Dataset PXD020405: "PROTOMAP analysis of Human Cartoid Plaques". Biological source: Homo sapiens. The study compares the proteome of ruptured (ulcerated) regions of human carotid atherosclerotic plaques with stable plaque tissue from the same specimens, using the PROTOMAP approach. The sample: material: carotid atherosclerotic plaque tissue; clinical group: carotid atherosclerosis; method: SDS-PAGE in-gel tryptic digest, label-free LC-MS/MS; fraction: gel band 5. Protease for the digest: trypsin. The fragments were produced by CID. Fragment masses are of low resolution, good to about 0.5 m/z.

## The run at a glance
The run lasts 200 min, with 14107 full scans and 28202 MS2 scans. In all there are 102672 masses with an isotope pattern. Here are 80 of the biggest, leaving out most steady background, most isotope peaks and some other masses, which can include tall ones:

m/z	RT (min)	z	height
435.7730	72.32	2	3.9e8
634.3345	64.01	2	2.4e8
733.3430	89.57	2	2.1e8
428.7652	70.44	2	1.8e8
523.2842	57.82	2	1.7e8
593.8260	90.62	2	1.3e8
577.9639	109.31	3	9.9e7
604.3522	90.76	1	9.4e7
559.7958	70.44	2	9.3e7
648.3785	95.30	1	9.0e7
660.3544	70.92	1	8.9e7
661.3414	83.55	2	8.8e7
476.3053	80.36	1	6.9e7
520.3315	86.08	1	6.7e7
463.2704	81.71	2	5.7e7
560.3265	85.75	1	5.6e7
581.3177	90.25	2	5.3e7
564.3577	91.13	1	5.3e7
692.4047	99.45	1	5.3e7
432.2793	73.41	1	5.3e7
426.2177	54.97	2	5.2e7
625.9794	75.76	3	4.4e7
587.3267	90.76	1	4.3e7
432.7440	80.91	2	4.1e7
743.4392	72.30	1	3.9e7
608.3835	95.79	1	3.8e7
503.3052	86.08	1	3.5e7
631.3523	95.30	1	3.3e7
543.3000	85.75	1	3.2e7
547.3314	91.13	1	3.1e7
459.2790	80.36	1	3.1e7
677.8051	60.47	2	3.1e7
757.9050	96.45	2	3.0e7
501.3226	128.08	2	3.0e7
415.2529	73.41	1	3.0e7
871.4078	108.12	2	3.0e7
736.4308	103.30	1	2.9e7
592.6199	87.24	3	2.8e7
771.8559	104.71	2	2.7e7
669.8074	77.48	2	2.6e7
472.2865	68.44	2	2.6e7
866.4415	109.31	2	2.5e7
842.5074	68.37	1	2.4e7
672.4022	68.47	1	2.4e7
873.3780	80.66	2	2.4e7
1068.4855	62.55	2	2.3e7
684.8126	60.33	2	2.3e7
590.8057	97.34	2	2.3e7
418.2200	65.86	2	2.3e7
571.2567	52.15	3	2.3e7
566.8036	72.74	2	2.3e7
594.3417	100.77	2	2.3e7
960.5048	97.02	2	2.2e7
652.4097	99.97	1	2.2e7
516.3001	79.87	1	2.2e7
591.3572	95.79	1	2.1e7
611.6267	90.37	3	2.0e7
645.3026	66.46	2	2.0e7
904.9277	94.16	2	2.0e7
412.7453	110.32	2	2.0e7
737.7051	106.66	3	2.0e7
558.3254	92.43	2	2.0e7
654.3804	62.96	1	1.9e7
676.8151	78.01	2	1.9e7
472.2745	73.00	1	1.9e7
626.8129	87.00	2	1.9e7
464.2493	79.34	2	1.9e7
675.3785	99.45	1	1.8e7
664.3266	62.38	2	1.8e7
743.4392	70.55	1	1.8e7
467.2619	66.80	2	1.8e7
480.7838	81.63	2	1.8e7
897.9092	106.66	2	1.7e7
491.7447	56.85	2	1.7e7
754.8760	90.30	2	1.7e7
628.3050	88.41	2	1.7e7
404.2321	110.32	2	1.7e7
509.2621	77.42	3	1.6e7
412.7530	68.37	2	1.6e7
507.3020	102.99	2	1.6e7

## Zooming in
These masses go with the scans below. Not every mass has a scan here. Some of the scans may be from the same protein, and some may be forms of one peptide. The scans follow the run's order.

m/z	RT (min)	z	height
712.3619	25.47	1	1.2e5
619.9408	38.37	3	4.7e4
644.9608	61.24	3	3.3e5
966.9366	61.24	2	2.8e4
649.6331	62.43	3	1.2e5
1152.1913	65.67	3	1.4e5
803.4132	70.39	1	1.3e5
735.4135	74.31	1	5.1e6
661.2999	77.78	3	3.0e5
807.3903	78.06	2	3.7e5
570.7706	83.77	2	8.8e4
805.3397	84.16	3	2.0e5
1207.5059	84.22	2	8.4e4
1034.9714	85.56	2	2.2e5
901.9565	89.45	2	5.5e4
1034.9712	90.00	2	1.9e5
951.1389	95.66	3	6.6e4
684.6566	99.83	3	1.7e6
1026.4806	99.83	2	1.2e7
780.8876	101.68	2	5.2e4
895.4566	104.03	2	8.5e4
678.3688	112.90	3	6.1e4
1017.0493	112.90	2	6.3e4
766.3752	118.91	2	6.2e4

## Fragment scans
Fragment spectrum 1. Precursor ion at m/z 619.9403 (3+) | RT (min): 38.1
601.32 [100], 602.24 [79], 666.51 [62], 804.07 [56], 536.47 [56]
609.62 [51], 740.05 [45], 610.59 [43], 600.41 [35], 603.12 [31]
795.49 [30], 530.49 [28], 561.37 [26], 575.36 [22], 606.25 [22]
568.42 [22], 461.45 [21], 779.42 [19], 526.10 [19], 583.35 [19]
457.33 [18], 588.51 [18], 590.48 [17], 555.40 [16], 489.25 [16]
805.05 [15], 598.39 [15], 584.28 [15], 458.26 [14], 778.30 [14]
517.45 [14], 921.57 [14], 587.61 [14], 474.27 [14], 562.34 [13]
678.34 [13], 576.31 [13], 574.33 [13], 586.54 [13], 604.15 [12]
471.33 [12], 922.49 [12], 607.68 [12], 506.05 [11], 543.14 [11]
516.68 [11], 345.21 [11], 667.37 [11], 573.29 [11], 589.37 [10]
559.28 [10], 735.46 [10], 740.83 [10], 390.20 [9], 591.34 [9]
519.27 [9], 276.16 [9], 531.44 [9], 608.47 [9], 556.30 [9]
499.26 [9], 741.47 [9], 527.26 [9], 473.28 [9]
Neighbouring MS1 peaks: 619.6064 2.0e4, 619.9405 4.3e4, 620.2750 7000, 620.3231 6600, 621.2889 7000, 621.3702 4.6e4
Interpretation: SYQM[Oxidation]PVRDEESESQR picked at isotope +1
Assignment confidence: high, 98%
From: Protein phosphatase 1 regulatory subunit 12C (PPP1R12C, Q9BZL4)
Marked peaks: 390.20 = y3+, 519.27 = y4+, 526.10 = b4+, 527.26 = b4+ isotope, 536.47 = y13+++, 568.42 = y9++, 606.25 = y5+, 666.51 = y11++, 735.46 = y6+, 740.05 = y12++, 804.07 = y13++

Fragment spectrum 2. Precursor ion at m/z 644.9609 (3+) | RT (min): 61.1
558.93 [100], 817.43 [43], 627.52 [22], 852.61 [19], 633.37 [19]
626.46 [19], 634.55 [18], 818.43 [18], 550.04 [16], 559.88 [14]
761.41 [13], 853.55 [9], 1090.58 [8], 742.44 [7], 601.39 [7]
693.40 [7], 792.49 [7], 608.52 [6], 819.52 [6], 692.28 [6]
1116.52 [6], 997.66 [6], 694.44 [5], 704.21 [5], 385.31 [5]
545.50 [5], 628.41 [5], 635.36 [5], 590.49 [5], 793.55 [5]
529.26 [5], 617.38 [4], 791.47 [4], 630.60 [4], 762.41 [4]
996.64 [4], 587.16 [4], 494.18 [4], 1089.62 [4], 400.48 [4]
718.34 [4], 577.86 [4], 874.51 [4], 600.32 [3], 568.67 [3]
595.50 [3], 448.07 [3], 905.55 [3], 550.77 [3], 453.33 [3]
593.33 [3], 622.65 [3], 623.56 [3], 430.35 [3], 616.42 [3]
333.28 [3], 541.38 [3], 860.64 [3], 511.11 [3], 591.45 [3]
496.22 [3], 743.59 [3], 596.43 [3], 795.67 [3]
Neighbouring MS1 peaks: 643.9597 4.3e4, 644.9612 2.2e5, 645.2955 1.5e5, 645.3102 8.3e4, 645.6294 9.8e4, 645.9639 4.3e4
Interpretation: KDNC[Carbamidomethyl]VTVPNSGQEDVDR
Assignment confidence: fairly high, 90%
From: Cartilage oligomeric matrix protein (COMP, P49747)
Marked peaks: 453.33 = y8++, 550.04 = y10-H2O++ or b10-NH3++, 558.93 = y10++, 608.52 = y11++, 617.38 = b5+, 633.37 = y5+, 718.34 = b6+, 761.41 = y6+, 762.41 = y6+ isotope, 817.43 = b7+, 818.43 = y7+, 819.52 = y7+ isotope, 905.55 = y8+, 1116.52 = y10+

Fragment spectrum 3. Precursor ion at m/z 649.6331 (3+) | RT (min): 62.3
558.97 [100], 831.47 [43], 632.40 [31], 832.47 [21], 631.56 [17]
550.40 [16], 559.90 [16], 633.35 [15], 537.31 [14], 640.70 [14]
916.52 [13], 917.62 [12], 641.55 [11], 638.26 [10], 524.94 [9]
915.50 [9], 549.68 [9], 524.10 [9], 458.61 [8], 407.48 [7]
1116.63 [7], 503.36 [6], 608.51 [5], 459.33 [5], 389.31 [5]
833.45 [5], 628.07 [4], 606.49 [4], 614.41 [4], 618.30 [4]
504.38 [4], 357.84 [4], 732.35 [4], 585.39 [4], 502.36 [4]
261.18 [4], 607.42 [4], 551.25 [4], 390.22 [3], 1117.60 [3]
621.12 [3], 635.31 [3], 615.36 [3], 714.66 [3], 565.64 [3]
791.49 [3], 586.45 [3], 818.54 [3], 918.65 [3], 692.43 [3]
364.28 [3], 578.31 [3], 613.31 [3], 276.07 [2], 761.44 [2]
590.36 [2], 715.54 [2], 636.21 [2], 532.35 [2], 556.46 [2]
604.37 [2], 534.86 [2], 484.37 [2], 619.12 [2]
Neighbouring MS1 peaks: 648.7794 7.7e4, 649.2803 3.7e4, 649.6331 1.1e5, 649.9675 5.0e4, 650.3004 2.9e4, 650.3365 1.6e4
Relative to scan 2, the neutral mass is about 14.02 Da heavier. Recurring here: scan 2's y5+, y6+, y7+, y10+, y10++ and y11++. Shifted by that mass: scan 2's b5+ to 631.56, b6+ to 732.35, b7+ to 831.47.
Interpretation: KDNC[Propionamide]VTVPNSGQEDVDR
Assignment confidence: medium, 70%
From: Cartilage oligomeric matrix protein (COMP, P49747), if the peptide is right
Marked peaks: 389.31 = y3+, 532.35 = b4+, 558.97 = y10++, 608.51 = y11++, 613.31 = b5-H2O+, 631.56 = b5+, 633.35 = y5+, 732.35 = b6+, 761.44 = y6+, 818.54 = y7+, 831.47 = b7+, 832.47 = b7+ isotope, 1116.63 = y10+, 1117.60 = y10+ isotope

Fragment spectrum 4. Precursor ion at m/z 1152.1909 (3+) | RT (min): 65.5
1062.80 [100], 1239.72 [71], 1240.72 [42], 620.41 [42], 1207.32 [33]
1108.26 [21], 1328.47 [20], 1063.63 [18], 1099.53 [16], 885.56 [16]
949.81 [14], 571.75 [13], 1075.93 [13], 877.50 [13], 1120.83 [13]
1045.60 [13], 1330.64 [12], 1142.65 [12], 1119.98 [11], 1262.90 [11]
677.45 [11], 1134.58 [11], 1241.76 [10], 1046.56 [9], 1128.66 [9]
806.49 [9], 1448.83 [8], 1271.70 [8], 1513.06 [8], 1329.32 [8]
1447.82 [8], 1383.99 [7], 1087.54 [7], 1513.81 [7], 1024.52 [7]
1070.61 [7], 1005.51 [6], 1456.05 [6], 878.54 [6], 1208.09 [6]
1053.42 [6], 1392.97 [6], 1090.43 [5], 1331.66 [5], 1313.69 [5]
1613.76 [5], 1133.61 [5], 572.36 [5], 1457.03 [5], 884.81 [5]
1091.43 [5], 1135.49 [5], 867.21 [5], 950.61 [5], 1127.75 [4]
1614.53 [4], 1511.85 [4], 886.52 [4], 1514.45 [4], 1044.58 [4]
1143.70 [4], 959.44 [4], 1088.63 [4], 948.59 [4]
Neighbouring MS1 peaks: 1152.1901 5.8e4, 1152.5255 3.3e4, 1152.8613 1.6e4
Interpretation: EVAENQQNQSSDPEEEKGSQPPPAAESQSSLR picked at isotope +1
Assignment confidence: low, 45%
Not ruled out: EVAENQQNQSSDPEEEKGSQ[Deamidated]PPPAAESQSSLR (very low, 15%); EVAENQQNQ[Deamidated]SSDPEEEKGSQPPPAAESQSSLR (very low, 10%); EVAENQQN[Deamidated]QSSDPEEEKGSQPPPAAESQSSLR (very low, 5%)
From: Band 4.1-like protein 2 (EPB41L2, O43491), if the peptide is right
Marked peaks (first sequence): 620.41 = y12++, 677.45 = y6+, 806.49 = y7+, 877.50 = y8+, 878.54 = y8+ isotope, 948.59 = y9+, 949.81 = y18++, 1024.52 = b9-NH3+, 1045.60 = y10+, 1046.56 = y10+ isotope, 1062.80 = y20++, 1075.93 = y30+++, 1108.26 = b20++, 1119.98 = y21++, 1128.66 = b10+, 1142.65 = y11+, 1143.70 = y11+ isotope, 1207.32 = y23++, 1239.72 = y12+, 1240.72 = y12+ isotope, 1313.69 = b12-NH3+, 1328.47 = y25++, 1330.64 = b12+, 1331.66 = b12+ isotope, 1511.85 = y15+, 1513.06 = y28++

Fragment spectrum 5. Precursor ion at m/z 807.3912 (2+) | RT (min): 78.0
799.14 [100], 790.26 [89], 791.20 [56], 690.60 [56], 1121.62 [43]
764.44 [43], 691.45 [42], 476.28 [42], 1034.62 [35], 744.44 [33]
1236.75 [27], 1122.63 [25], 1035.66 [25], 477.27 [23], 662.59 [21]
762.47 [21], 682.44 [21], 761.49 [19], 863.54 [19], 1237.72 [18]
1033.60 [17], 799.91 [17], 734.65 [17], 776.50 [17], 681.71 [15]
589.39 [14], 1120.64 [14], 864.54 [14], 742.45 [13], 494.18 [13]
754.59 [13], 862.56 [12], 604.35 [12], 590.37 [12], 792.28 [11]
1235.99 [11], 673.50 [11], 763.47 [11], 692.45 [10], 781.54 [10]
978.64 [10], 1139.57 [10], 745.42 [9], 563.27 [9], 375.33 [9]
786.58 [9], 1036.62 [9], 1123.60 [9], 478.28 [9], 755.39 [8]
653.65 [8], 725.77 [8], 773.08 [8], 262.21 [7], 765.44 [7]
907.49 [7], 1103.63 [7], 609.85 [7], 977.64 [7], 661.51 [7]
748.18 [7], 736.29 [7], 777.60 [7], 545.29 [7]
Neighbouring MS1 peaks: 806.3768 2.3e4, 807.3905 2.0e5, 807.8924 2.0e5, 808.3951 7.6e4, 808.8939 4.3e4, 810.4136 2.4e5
Interpretation: FSGSNSGN[Deamidated]TATLTISR
Assignment confidence: medium, 75%
Not ruled out: FSGSN[Deamidated]SGNTATLTISR (very low, 15%)
Too few site-determining ions to place the modification firmly.
From: Immunoglobulin lambda variable 3-9 (IGLV3-9, A0A075B6K5) (or a close relative)
Marked peaks (first sequence): 262.21 = y2+, 375.33 = y3+, 476.28 = y4+, 563.27 = b6-NH3+, 589.39 = y5+, 673.50 = y6-NH3+, 690.60 = y6+ or y14++, 744.44 = y7-NH3+, 745.42 = y7-NH3+ isotope, 761.49 = y7+, 862.56 = y8+, 907.49 = b10-NH3+, 977.64 = y9+, 1034.62 = y10+, 1035.66 = y10+ isotope, 1103.63 = y11-H2O+, 1121.62 = y11+, 1122.63 = y11+ isotope

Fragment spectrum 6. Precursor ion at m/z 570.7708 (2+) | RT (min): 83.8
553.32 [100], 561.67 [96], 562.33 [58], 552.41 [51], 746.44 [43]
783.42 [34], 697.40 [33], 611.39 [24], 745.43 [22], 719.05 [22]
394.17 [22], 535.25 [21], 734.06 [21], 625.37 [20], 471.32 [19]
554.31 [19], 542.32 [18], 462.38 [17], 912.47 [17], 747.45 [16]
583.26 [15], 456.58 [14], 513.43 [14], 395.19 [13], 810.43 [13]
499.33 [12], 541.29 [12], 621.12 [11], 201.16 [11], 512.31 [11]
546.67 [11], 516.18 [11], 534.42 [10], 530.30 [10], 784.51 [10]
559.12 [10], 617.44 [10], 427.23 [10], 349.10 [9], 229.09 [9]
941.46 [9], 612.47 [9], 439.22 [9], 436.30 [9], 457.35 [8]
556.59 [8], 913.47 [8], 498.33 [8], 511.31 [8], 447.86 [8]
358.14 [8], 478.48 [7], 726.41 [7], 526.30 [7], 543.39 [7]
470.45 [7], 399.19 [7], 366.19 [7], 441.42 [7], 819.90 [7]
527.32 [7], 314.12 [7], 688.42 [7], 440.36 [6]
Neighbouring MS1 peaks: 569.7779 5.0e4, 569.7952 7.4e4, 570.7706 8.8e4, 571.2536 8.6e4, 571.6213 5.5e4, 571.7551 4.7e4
Interpretation: DLEGTYLC[Propionamide]R
Assignment confidence: medium, 75%
From: Intercellular adhesion molecule 1 (ICAM1, P05362), if the peptide is right
Marked peaks: 201.16 = a2+, 229.09 = b2+, 349.10 = y2+, 358.14 = b3+, 447.86 = y7-H2O++, 462.38 = y3+, 498.33 = b5-H2O+, 513.43 = y8++, 516.18 = b5+, 561.67 = precursor-H2O++, 625.37 = y4+, 726.41 = y5+, 783.42 = y6+, 784.51 = y6+ isotope, 912.47 = y7+, 913.47 = y7+ isotope

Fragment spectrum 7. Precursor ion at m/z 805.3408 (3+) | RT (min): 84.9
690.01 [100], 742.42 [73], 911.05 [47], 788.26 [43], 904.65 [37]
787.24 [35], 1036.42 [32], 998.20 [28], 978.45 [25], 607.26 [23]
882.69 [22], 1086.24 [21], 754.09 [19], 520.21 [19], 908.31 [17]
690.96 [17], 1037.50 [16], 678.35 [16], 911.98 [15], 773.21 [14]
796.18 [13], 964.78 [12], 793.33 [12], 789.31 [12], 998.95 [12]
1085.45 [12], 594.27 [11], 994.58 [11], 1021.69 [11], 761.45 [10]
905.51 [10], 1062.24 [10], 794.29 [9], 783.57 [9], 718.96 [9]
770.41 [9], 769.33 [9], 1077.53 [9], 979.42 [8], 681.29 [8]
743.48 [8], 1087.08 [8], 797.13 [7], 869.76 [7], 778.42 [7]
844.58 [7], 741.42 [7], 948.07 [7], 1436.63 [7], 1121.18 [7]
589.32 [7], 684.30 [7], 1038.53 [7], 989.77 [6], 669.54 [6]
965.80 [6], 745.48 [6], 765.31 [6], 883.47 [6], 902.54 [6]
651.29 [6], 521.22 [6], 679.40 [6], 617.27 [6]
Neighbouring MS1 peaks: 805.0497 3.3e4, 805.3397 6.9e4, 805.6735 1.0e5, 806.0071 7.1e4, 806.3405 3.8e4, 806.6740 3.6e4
Interpretation: GSFQC[Propionamide]GPC[Carbamidomethyl]QPGFVGDQASGC[Carbamidomethyl]QR
Assignment confidence: fairly high, 85%
From: Cartilage oligomeric matrix protein (COMP, P49747)
Marked peaks: 520.21 = y4+, 521.22 = y4+ isotope, 589.32 = y5-H2O+, 594.27 = b5+, 607.26 = y5+, 651.29 = b6+, 678.35 = y6+, 679.40 = y6+ isotope, 690.01 = y13++, 718.96 = b13++, 754.09 = y14++, 882.69 = y16++, 904.65 = b17++, 908.31 = b8+, 911.05 = y17++, 948.07 = b18++, 978.45 = y9+, 979.42 = y9+ isotope, 998.20 = y18++, 1036.42 = b9+, 1037.50 = b9+ isotope, 1062.24 = y19++, 1077.53 = y10+, 1436.63 = b13+

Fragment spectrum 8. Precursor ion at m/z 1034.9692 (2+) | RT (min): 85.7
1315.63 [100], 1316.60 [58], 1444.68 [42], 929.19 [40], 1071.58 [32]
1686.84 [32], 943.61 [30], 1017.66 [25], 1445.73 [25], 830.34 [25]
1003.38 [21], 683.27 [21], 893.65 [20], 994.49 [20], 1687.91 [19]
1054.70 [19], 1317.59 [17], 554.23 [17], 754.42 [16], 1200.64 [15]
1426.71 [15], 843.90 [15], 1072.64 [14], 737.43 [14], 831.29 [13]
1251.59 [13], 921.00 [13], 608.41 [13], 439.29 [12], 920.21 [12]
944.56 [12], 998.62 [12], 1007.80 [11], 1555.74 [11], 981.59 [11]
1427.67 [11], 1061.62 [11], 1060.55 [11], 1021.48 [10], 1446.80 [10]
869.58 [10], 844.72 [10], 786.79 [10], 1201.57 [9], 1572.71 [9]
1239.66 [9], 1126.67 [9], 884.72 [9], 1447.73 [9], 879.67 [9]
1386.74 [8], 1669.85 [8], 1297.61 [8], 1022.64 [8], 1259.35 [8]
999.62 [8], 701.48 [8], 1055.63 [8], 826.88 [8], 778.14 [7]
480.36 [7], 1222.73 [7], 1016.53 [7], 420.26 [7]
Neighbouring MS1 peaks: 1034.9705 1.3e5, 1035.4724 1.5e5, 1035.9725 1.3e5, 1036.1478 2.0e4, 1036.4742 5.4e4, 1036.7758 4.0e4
Interpretation: VLAVNQEN[Deamidated]EQLM[Oxidation]EDYEK
Assignment confidence: high, 98%
From: Alpha-actinin-1 (ACTN1, P12814)
Marked peaks: 439.29 = y3+, 480.36 = b5-NH3+, 554.23 = y4+, 608.41 = b6-NH3+, 683.27 = y5+, 737.43 = b7-NH3+, 754.42 = b7+, 778.14 = y12-H2O++, 830.34 = y6+, 831.29 = y6+ isotope, 843.90 = y13++, 869.58 = b8+, 893.65 = y14++, 929.19 = y15++, 943.61 = y7+, 944.56 = y7+ isotope, 981.59 = b9-NH3+, 998.62 = b9+, 999.62 = b9+ isotope, 1071.58 = y8+, 1072.64 = y8+ isotope, 1126.67 = b10+, 1200.64 = y9+, 1201.57 = y9+ isotope, 1222.73 = b11-NH3+, 1239.66 = b11+, 1297.61 = y10-H2O+, 1315.63 = y10+, 1316.60 = y10+ isotope, 1386.74 = b12+, 1426.71 = y11-H2O+, 1427.67 = y11-H2O+ isotope, 1444.68 = y11+, 1445.73 = y11+ isotope, 1555.74 = y12-NH3+, 1572.71 = y12+, 1686.84 = y13+, 1687.91 = y13+ isotope

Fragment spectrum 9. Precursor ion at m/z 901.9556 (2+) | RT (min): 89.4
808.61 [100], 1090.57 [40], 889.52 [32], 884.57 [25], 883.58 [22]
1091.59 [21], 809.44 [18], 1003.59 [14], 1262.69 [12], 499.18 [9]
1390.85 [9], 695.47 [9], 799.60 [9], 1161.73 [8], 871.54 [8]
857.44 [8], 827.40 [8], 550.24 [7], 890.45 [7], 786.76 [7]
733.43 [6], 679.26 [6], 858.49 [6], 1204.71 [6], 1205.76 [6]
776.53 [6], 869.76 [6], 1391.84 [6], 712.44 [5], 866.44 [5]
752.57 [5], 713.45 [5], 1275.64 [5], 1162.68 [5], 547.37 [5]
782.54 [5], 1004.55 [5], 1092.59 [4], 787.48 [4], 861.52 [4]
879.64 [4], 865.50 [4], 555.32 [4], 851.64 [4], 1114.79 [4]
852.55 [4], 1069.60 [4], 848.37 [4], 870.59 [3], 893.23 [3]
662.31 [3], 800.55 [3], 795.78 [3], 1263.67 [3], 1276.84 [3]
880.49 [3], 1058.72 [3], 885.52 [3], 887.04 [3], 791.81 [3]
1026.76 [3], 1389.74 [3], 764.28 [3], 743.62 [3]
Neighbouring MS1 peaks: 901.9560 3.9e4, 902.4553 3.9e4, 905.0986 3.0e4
Interpretation: IVSLQTASNPIEC[Carbamidomethyl]SQR
Assignment confidence: high, 98%
From: Nuclear factor of activated T-cells, cytoplasmic 2 (NFATC2, Q13469)
Marked peaks: 550.24 = y4+, 662.31 = y5-NH3+, 679.26 = y5+, 695.47 = b7-H2O+, 782.54 = b8-H2O+, 871.54 = y7-H2O+, 889.52 = y7+, 890.45 = y7+ isotope, 1003.59 = y8+, 1004.55 = y8+ isotope, 1090.57 = y9+, 1091.59 = y9+ isotope, 1161.73 = y10+, 1162.68 = y10+ isotope, 1262.69 = y11+, 1263.67 = y11+ isotope, 1390.85 = y12+, 1391.84 = y12+ isotope

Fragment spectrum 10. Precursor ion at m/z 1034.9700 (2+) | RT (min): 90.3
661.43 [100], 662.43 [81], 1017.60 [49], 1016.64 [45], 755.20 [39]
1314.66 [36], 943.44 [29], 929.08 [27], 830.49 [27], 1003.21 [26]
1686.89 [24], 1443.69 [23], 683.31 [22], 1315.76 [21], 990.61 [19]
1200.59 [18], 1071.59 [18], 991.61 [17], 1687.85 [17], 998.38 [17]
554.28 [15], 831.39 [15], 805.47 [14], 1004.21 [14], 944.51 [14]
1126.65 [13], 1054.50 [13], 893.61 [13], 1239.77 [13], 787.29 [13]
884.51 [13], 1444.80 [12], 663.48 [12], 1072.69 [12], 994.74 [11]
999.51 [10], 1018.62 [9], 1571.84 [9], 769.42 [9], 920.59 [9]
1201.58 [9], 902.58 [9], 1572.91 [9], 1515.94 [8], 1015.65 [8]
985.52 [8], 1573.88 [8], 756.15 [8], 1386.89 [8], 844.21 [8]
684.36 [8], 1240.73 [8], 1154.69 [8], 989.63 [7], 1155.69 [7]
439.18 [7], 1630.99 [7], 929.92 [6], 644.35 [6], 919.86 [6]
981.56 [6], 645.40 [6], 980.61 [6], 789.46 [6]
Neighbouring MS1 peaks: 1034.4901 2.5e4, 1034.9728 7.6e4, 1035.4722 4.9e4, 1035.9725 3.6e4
The same precursor as scan 8, but 5 min later. A modification may sit on another residue here, which would move the fragments between the two sites. Shared peaks include that scan's y6+, y7+, y8+, y9+, y13+, y13++, y14++ and y15++.
Interpretation: VLAVN[Deamidated]QENEQLM[Oxidation]EDYEK
Assignment confidence: medium, 80%
Not ruled out: VLAVNQ[Deamidated]ENEQLM[Oxidation]EDYEK (very low, 15%)
Too few site-determining ions to place the modification firmly.
From: Alpha-actinin-1 (ACTN1, P12814)
Marked peaks (first sequence): 439.18 = y3+, 554.28 = y4+, 683.31 = y5+, 684.36 = y5+ isotope, 755.20 = b7+, 756.15 = b7+ isotope, 830.49 = y6+, 831.39 = y6+ isotope, 844.21 = y13++, 893.61 = y14++, 929.08 = y15++, 943.44 = y7+, 944.51 = y7+ isotope, 980.61 = b9-H2O+, 981.56 = b9-NH3+, 985.52 = y16++, 998.38 = b9+, 999.51 = b9+ isotope, 1054.50 = y8-NH3+, 1071.59 = y8+, 1072.69 = y8+ isotope, 1126.65 = b10+, 1200.59 = y9+, 1201.58 = y9+ isotope, 1239.77 = b11+, 1240.73 = b11+ isotope, 1314.66 = y10+, 1315.76 = y10+ isotope, 1386.89 = b12+, 1443.69 = y11+, 1444.80 = y11+ isotope, 1515.94 = b13+, 1571.84 = y12+, 1572.91 = y12+ isotope, 1630.99 = b14+, 1686.89 = y13+, 1687.85 = y13+ isotope

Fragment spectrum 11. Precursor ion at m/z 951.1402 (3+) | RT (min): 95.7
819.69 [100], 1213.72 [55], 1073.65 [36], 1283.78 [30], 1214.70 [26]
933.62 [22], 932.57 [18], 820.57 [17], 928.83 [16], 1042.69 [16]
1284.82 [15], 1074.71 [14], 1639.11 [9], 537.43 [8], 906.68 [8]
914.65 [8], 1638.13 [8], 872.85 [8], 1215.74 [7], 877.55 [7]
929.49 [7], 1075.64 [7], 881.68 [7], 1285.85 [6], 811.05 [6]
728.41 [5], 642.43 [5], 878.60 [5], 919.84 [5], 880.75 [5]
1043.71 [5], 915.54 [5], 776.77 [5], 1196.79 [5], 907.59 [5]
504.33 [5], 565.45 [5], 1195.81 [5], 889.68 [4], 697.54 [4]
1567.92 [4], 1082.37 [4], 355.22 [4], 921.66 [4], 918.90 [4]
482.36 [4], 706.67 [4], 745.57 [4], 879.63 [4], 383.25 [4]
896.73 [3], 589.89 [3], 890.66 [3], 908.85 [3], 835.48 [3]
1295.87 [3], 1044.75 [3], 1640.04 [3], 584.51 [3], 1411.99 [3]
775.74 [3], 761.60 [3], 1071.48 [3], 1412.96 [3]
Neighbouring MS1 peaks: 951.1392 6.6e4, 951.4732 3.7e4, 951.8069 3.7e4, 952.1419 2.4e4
Interpretation: SGETANKPQNSVPEQPLPVNC[Carbamidomethyl]VSELR picked at isotope +1
Assignment confidence: fairly high, 90%
From: Actin filament-associated protein 1-like 1 (AFAP1L1, Q8TED9)
Marked peaks: 504.33 = y4+, 537.43 = y9++, 642.43 = y11++, 706.67 = y12++, 745.57 = y6-H2O+, 819.69 = y14++, 877.55 = y7+, 889.68 = b17++, 1073.65 = y9+, 1074.71 = y9+ isotope, 1082.37 = y19++, 1213.72 = b12+, 1214.70 = b12+ isotope, 1283.78 = y11+, 1284.82 = y11+ isotope, 1567.92 = b15+

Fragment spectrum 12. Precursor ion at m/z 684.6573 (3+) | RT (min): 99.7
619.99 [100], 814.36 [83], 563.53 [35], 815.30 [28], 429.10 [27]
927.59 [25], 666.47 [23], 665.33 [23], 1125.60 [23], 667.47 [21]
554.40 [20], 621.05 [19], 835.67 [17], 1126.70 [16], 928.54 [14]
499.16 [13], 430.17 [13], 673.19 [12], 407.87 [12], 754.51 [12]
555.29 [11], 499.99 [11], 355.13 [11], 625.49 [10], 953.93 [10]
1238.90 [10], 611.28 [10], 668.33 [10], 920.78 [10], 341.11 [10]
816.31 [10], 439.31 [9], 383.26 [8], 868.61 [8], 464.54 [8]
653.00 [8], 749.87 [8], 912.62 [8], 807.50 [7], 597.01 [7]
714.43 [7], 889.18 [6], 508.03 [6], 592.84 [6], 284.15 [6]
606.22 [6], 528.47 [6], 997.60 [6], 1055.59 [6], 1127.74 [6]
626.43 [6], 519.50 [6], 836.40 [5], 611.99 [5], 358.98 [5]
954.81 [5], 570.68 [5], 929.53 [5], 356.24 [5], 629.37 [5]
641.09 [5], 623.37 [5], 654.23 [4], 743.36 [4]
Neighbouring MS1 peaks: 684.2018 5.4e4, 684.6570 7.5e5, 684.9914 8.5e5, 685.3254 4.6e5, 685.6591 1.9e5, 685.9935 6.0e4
Compared with scan 8, the neutral mass is about 16.97 Da lighter. Recurring here: scan 8's b7+, y3+ and y4+. Shifted by that mass, divided by the ion's charge: scan 8's y13++ to 835.67, y15++ to 920.78.
Interpretation: VLAVNQENEQLMEDYEK
Assignment confidence: high, 99%
From: Alpha-actinin-1 (ACTN1, P12814)
Marked peaks: 284.15 = b3+, 383.26 = b4+, 407.87 = y6++, 439.31 = y3+, 464.54 = y7++, 499.16 = b9++, 528.47 = y8++, 554.40 = y4+, 563.53 = b10++, 592.84 = y9++, 619.99 = b11++, 625.49 = b6+, 626.43 = b6+ isotope, 665.33 = y5-H2O+, 714.43 = y11++, 749.87 = b13++, 754.51 = b7+, 807.50 = b14++, 814.36 = y6+, 815.30 = y6+ isotope, 835.67 = y13++, 868.61 = b8+, 889.18 = b15++, 920.78 = y15++, 927.59 = y7+, 928.54 = y7+ isotope, 953.93 = b16++, 997.60 = b9+, 1055.59 = y8+, 1125.60 = b10+, 1126.70 = b10+ isotope, 1238.90 = b11+

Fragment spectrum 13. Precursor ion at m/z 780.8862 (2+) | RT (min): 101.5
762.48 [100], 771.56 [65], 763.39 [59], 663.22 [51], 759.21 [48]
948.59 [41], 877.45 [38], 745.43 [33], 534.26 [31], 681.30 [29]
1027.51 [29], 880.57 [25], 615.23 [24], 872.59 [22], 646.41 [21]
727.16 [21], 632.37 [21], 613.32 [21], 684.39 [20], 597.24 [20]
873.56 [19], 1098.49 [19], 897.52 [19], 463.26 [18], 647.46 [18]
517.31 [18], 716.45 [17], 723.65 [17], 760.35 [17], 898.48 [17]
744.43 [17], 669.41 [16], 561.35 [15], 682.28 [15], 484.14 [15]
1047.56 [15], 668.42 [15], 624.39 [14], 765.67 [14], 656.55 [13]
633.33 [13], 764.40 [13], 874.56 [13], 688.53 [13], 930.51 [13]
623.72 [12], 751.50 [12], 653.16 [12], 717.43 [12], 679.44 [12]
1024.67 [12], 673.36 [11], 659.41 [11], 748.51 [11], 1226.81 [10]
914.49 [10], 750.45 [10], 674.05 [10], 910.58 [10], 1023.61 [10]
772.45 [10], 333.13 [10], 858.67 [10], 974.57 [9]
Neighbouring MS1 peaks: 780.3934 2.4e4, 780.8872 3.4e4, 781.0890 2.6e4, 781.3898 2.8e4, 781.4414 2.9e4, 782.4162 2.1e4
Interpretation: ALEEAVATLEAQC[Carbamidomethyl]R
Assignment confidence: high, 99%
From: Actin filament-associated protein 1-like 1 (AFAP1L1, Q8TED9)
Marked peaks: 463.26 = y3+, 534.26 = y4+, 613.32 = b6+, 624.39 = y11++, 663.22 = y5+, 684.39 = b7+, 745.43 = y13++, 771.56 = precursor-H2O++, 877.45 = y7+, 880.57 = b9-H2O+, 930.51 = y8-H2O+, 948.59 = y8+, 1027.51 = b10+, 1047.56 = y9+, 1098.49 = b11+

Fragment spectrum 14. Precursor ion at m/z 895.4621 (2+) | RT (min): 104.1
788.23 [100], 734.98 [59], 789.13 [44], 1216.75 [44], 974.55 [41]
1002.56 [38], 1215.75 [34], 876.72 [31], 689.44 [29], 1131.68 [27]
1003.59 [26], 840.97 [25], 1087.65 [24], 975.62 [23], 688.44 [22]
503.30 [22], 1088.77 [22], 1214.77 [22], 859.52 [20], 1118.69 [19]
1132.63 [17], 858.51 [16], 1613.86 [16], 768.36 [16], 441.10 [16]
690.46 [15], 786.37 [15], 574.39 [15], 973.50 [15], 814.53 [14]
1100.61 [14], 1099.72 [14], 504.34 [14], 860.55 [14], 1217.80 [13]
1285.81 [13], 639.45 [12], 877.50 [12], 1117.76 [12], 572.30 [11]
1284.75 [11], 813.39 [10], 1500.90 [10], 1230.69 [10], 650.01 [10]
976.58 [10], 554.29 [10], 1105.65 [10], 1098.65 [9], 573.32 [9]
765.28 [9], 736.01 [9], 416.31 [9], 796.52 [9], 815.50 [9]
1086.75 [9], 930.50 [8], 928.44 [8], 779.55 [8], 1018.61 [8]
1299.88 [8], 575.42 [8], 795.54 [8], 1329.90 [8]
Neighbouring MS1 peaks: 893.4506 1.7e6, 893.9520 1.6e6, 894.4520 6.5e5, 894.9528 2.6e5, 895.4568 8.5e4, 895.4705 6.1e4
Interpretation: EVLTEDKC[Carbamidomethyl]LQRQNR picked at isotope +1
Assignment confidence: low, 60%
Not ruled out: PAIEYALRSVEGNGTGR (very low, 5%)
Another sequence also explains some of the peaks.
From: Ubiquitin-like modifier-activating enzyme 1 (UBA1, P22314), if the peptide is right
Marked peaks (first sequence): 554.29 = b5-H2O+, 572.30 = b5+, 796.52 = y6-H2O+, 814.53 = y6+, 974.55 = y7+, 1216.75 = b10+, 1329.90 = y10-NH3+, 1500.90 = b12+

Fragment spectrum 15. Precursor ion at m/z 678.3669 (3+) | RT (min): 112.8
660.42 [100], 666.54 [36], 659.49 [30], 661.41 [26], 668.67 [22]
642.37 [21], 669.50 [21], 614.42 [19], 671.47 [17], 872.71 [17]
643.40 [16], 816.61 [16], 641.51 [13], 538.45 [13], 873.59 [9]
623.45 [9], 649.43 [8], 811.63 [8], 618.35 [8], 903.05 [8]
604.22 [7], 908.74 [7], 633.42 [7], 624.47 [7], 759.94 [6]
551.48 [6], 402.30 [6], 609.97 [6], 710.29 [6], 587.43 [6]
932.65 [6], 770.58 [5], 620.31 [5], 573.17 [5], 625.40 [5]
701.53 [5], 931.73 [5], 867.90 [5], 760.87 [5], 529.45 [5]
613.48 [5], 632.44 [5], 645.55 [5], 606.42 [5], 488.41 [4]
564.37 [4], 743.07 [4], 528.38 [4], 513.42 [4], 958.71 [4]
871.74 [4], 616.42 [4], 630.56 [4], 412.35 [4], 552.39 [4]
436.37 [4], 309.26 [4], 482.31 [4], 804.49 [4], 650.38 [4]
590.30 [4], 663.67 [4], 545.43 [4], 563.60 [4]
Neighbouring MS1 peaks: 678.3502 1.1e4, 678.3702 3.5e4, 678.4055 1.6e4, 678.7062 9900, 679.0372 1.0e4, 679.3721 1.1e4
Interpretation: AVQLTQAM[Oxidation]DTSTVGVLLAAK
Assignment confidence: high, 99%
From: Protein transport protein Sec31A (SEC31A, O94979)
Marked peaks: 402.30 = y4+, 412.35 = b4+, 513.42 = b5+, 538.45 = b10++, 614.42 = y6+, 623.45 = b6-H2O+ or b12-H2O++, 641.51 = b6+, 671.47 = y7+, 770.58 = y8+, 811.63 = y16++, 816.61 = b16++, 958.71 = y10+

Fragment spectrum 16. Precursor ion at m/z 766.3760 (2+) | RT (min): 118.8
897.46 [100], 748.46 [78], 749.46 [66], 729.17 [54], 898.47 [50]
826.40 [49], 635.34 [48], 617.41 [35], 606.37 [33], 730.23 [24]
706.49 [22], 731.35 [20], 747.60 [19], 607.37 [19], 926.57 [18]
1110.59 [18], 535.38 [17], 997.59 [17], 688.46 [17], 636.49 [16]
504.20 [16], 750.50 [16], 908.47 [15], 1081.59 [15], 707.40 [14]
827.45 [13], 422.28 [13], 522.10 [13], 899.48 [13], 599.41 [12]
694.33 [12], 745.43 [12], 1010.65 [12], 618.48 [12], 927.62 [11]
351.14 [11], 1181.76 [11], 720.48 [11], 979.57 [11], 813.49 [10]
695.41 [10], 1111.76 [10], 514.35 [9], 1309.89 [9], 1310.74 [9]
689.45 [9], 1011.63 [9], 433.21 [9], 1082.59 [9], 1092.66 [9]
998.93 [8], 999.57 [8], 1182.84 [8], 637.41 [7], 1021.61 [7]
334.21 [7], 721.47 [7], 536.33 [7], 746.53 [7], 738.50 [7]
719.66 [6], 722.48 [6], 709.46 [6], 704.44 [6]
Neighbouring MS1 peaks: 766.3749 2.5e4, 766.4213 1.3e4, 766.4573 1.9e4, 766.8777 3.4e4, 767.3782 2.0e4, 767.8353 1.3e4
Interpretation: SYTVAIAGYALAQM[Oxidation]G
Assignment confidence: high, 99%
From: Complement C3 (C3, P01024)
Marked peaks: 351.14 = y3+, 422.28 = y4+, 433.21 = b4-H2O+, 535.38 = y5+, 536.33 = y5+ isotope, 606.37 = y6+, 617.41 = b6-H2O+, 618.48 = b6-H2O+ isotope, 635.34 = b6+, 636.49 = b6+ isotope, 688.46 = b7-H2O+, 689.45 = b7-H2O+ isotope, 706.49 = b7+, 745.43 = b8-H2O+, 746.53 = b8-H2O+ isotope, 826.40 = y8+, 827.45 = y8+ isotope, 897.46 = y9+, 898.47 = y9+ isotope, 908.47 = b9-H2O+, 926.57 = b9+, 927.62 = b9+ isotope, 979.57 = b10-H2O+, 997.59 = b10+, 1010.65 = y10+, 1011.63 = y10+ isotope, 1081.59 = y11+, 1082.59 = y11+ isotope, 1092.66 = b11-H2O+, 1110.59 = b11+, 1111.76 = b11+ isotope, 1181.76 = b12+, 1182.84 = b12+ isotope

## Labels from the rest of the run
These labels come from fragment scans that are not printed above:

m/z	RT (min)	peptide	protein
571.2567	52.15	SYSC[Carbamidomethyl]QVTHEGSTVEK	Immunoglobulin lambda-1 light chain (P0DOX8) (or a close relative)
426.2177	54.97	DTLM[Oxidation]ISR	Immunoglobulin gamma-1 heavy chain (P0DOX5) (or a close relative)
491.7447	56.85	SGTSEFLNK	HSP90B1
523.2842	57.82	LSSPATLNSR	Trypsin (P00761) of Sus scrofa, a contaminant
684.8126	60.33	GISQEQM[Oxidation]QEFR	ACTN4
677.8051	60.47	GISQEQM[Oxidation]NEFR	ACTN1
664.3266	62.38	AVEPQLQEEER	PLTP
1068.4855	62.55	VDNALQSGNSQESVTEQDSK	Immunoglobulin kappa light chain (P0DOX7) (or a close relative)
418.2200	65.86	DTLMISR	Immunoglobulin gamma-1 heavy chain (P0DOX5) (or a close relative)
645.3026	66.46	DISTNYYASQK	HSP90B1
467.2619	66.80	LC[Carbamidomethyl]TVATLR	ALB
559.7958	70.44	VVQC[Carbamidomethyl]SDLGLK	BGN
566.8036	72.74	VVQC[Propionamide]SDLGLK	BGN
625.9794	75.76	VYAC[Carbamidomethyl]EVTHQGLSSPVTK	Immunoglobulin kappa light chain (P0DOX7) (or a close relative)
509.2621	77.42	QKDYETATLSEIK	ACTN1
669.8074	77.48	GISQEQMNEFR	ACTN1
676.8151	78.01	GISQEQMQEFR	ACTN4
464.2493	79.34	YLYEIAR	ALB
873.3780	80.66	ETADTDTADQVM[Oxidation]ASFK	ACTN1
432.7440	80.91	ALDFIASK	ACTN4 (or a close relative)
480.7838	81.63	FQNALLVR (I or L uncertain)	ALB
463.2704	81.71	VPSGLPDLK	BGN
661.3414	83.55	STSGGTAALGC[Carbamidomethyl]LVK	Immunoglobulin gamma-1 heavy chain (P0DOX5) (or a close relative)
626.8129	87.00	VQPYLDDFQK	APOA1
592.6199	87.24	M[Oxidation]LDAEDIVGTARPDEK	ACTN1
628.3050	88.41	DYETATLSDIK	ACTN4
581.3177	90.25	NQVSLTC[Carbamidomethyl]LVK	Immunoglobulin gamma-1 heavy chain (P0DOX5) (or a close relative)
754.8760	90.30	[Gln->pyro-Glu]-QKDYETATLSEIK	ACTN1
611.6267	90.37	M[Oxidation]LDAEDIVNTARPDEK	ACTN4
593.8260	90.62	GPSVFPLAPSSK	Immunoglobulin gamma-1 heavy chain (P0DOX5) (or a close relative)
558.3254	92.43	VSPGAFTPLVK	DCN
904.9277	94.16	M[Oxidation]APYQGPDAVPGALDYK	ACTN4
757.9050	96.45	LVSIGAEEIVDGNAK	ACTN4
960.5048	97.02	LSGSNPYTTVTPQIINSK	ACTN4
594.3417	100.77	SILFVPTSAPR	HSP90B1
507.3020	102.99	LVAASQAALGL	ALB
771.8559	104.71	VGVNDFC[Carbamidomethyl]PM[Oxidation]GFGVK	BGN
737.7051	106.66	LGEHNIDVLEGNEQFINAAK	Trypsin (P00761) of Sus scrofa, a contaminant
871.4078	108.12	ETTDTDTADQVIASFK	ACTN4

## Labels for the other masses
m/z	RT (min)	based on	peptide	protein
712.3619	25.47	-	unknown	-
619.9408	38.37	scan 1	SYQM[Oxidation]PVRDEESESQR picked at isotope +1	PPP1R12C
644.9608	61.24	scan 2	KDNC[Carbamidomethyl]VTVPNSGQEDVDR	COMP
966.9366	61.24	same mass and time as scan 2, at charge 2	KDNC[Carbamidomethyl]VTVPNSGQEDVDR	COMP
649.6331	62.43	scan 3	KDNC[Propionamide]VTVPNSGQEDVDR (uncertain)	COMP, if the peptide is right
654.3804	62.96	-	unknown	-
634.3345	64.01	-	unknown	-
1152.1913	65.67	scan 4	EVAENQQNQSSDPEEEKGSQPPPAAESQSSLR picked at isotope +1 (only a guess)	EPB41L2, if the peptide is right
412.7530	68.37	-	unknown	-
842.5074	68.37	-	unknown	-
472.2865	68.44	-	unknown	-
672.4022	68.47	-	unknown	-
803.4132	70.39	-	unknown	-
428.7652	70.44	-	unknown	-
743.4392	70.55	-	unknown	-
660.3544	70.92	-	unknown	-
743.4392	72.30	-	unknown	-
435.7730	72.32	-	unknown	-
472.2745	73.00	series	probably a PEG-type polymer or detergent, in a series with steps of C2H4O	-
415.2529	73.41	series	probably a PEG-type polymer or detergent, in a series with steps of C2H4O	-
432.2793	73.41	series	probably a PEG-type polymer or detergent, in a series with steps of C2H4O	-
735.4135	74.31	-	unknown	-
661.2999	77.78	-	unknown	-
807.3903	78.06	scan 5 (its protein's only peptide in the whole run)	FSGSNSGN[Deamidated]TATLTISR (site uncertain)	IGLV3-9 (or a close relative) (rests on one peptide)
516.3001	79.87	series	probably a PEG-type polymer or detergent, in a series with steps of C2H4O	-
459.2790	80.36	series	probably a PEG-type polymer or detergent, in a series with steps of C2H4O	-
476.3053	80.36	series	probably a PEG-type polymer or detergent, in a series with steps of C2H4O	-
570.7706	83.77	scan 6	DLEGTYLC[Propionamide]R (uncertain)	ICAM1, if the peptide is right
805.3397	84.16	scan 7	GSFQC[Propionamide]GPC[Carbamidomethyl]QPGFVGDQASGC[Carbamidomethyl]QR	COMP
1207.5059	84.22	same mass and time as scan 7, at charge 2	GSFQC[Propionamide]GPC[Carbamidomethyl]QPGFVGDQASGC[Carbamidomethyl]QR	COMP
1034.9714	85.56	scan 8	VLAVNQEN[Deamidated]EQLM[Oxidation]EDYEK	ACTN1
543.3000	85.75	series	probably a PEG-type polymer or detergent, in a series with steps of C2H4O	-
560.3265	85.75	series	probably a PEG-type polymer or detergent, in a series with steps of C2H4O	-
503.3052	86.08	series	probably a PEG-type polymer or detergent, in a series with steps of C2H4O	-
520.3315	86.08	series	probably a PEG-type polymer or detergent, in a series with steps of C2H4O	-
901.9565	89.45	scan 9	IVSLQTASNPIEC[Carbamidomethyl]SQR	NFATC2
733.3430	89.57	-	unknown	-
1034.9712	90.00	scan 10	VLAVN[Deamidated]QENEQLM[Oxidation]EDYEK (site uncertain)	ACTN1
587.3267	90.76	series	probably a PEG-type polymer or detergent, in a series with steps of C2H4O	-
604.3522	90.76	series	probably a PEG-type polymer or detergent, in a series with steps of C2H4O	-
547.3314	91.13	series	probably a PEG-type polymer or detergent, in a series with steps of C2H4O	-
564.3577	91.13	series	probably a PEG-type polymer or detergent, in a series with steps of C2H4O	-
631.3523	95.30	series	probably a PEG-type polymer or detergent, in a series with steps of C2H4O	-
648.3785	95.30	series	probably a PEG-type polymer or detergent, in a series with steps of C2H4O	-
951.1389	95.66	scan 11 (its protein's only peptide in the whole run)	SGETANKPQNSVPEQPLPVNC[Carbamidomethyl]VSELR picked at isotope +1	AFAP1L1 (rests on one peptide)
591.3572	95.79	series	probably a PEG-type polymer or detergent, in a series with steps of C2H4O	-
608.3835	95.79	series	probably a PEG-type polymer or detergent, in a series with steps of C2H4O	-
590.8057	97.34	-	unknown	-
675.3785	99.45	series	probably a PEG-type polymer or detergent, in a series with steps of C2H4O	-
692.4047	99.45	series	probably a PEG-type polymer or detergent, in a series with steps of C2H4O	-
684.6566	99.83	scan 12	VLAVNQENEQLMEDYEK	ACTN1
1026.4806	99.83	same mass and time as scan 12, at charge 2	VLAVNQENEQLMEDYEK	ACTN1
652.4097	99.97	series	probably a PEG-type polymer or detergent, in a series with steps of C2H4O	-
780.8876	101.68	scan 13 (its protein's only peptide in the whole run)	ALEEAVATLEAQC[Carbamidomethyl]R	AFAP1L1 (rests on one peptide)
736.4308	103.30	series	probably a PEG-type polymer or detergent, in a series with steps of C2H4O	-
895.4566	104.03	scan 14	EVLTEDKC[Carbamidomethyl]LQRQNR picked at isotope +1 (uncertain)	UBA1, if the peptide is right
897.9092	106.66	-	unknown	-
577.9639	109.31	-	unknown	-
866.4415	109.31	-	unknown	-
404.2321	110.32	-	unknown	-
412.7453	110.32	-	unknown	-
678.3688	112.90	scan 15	AVQLTQAM[Oxidation]DTSTVGVLLAAK	SEC31A
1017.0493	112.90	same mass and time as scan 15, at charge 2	AVQLTQAM[Oxidation]DTSTVGVLLAAK	SEC31A
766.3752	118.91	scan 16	SYTVAIAGYALAQM[Oxidation]G	C3
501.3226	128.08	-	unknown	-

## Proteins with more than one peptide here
- Scans 2 and 7: 2 peptides of Cartilage oligomeric matrix protein (COMP, P49747). These scans cover residues 202-223 and 289-305 of its 757 residues. Scan 3 may belong here too.
- Scans 11 and 13: 2 peptides of Actin filament-associated protein 1-like 1 (AFAP1L1, Q8TED9). These scans cover residues 664-677 and 717-742 of its 768 residues.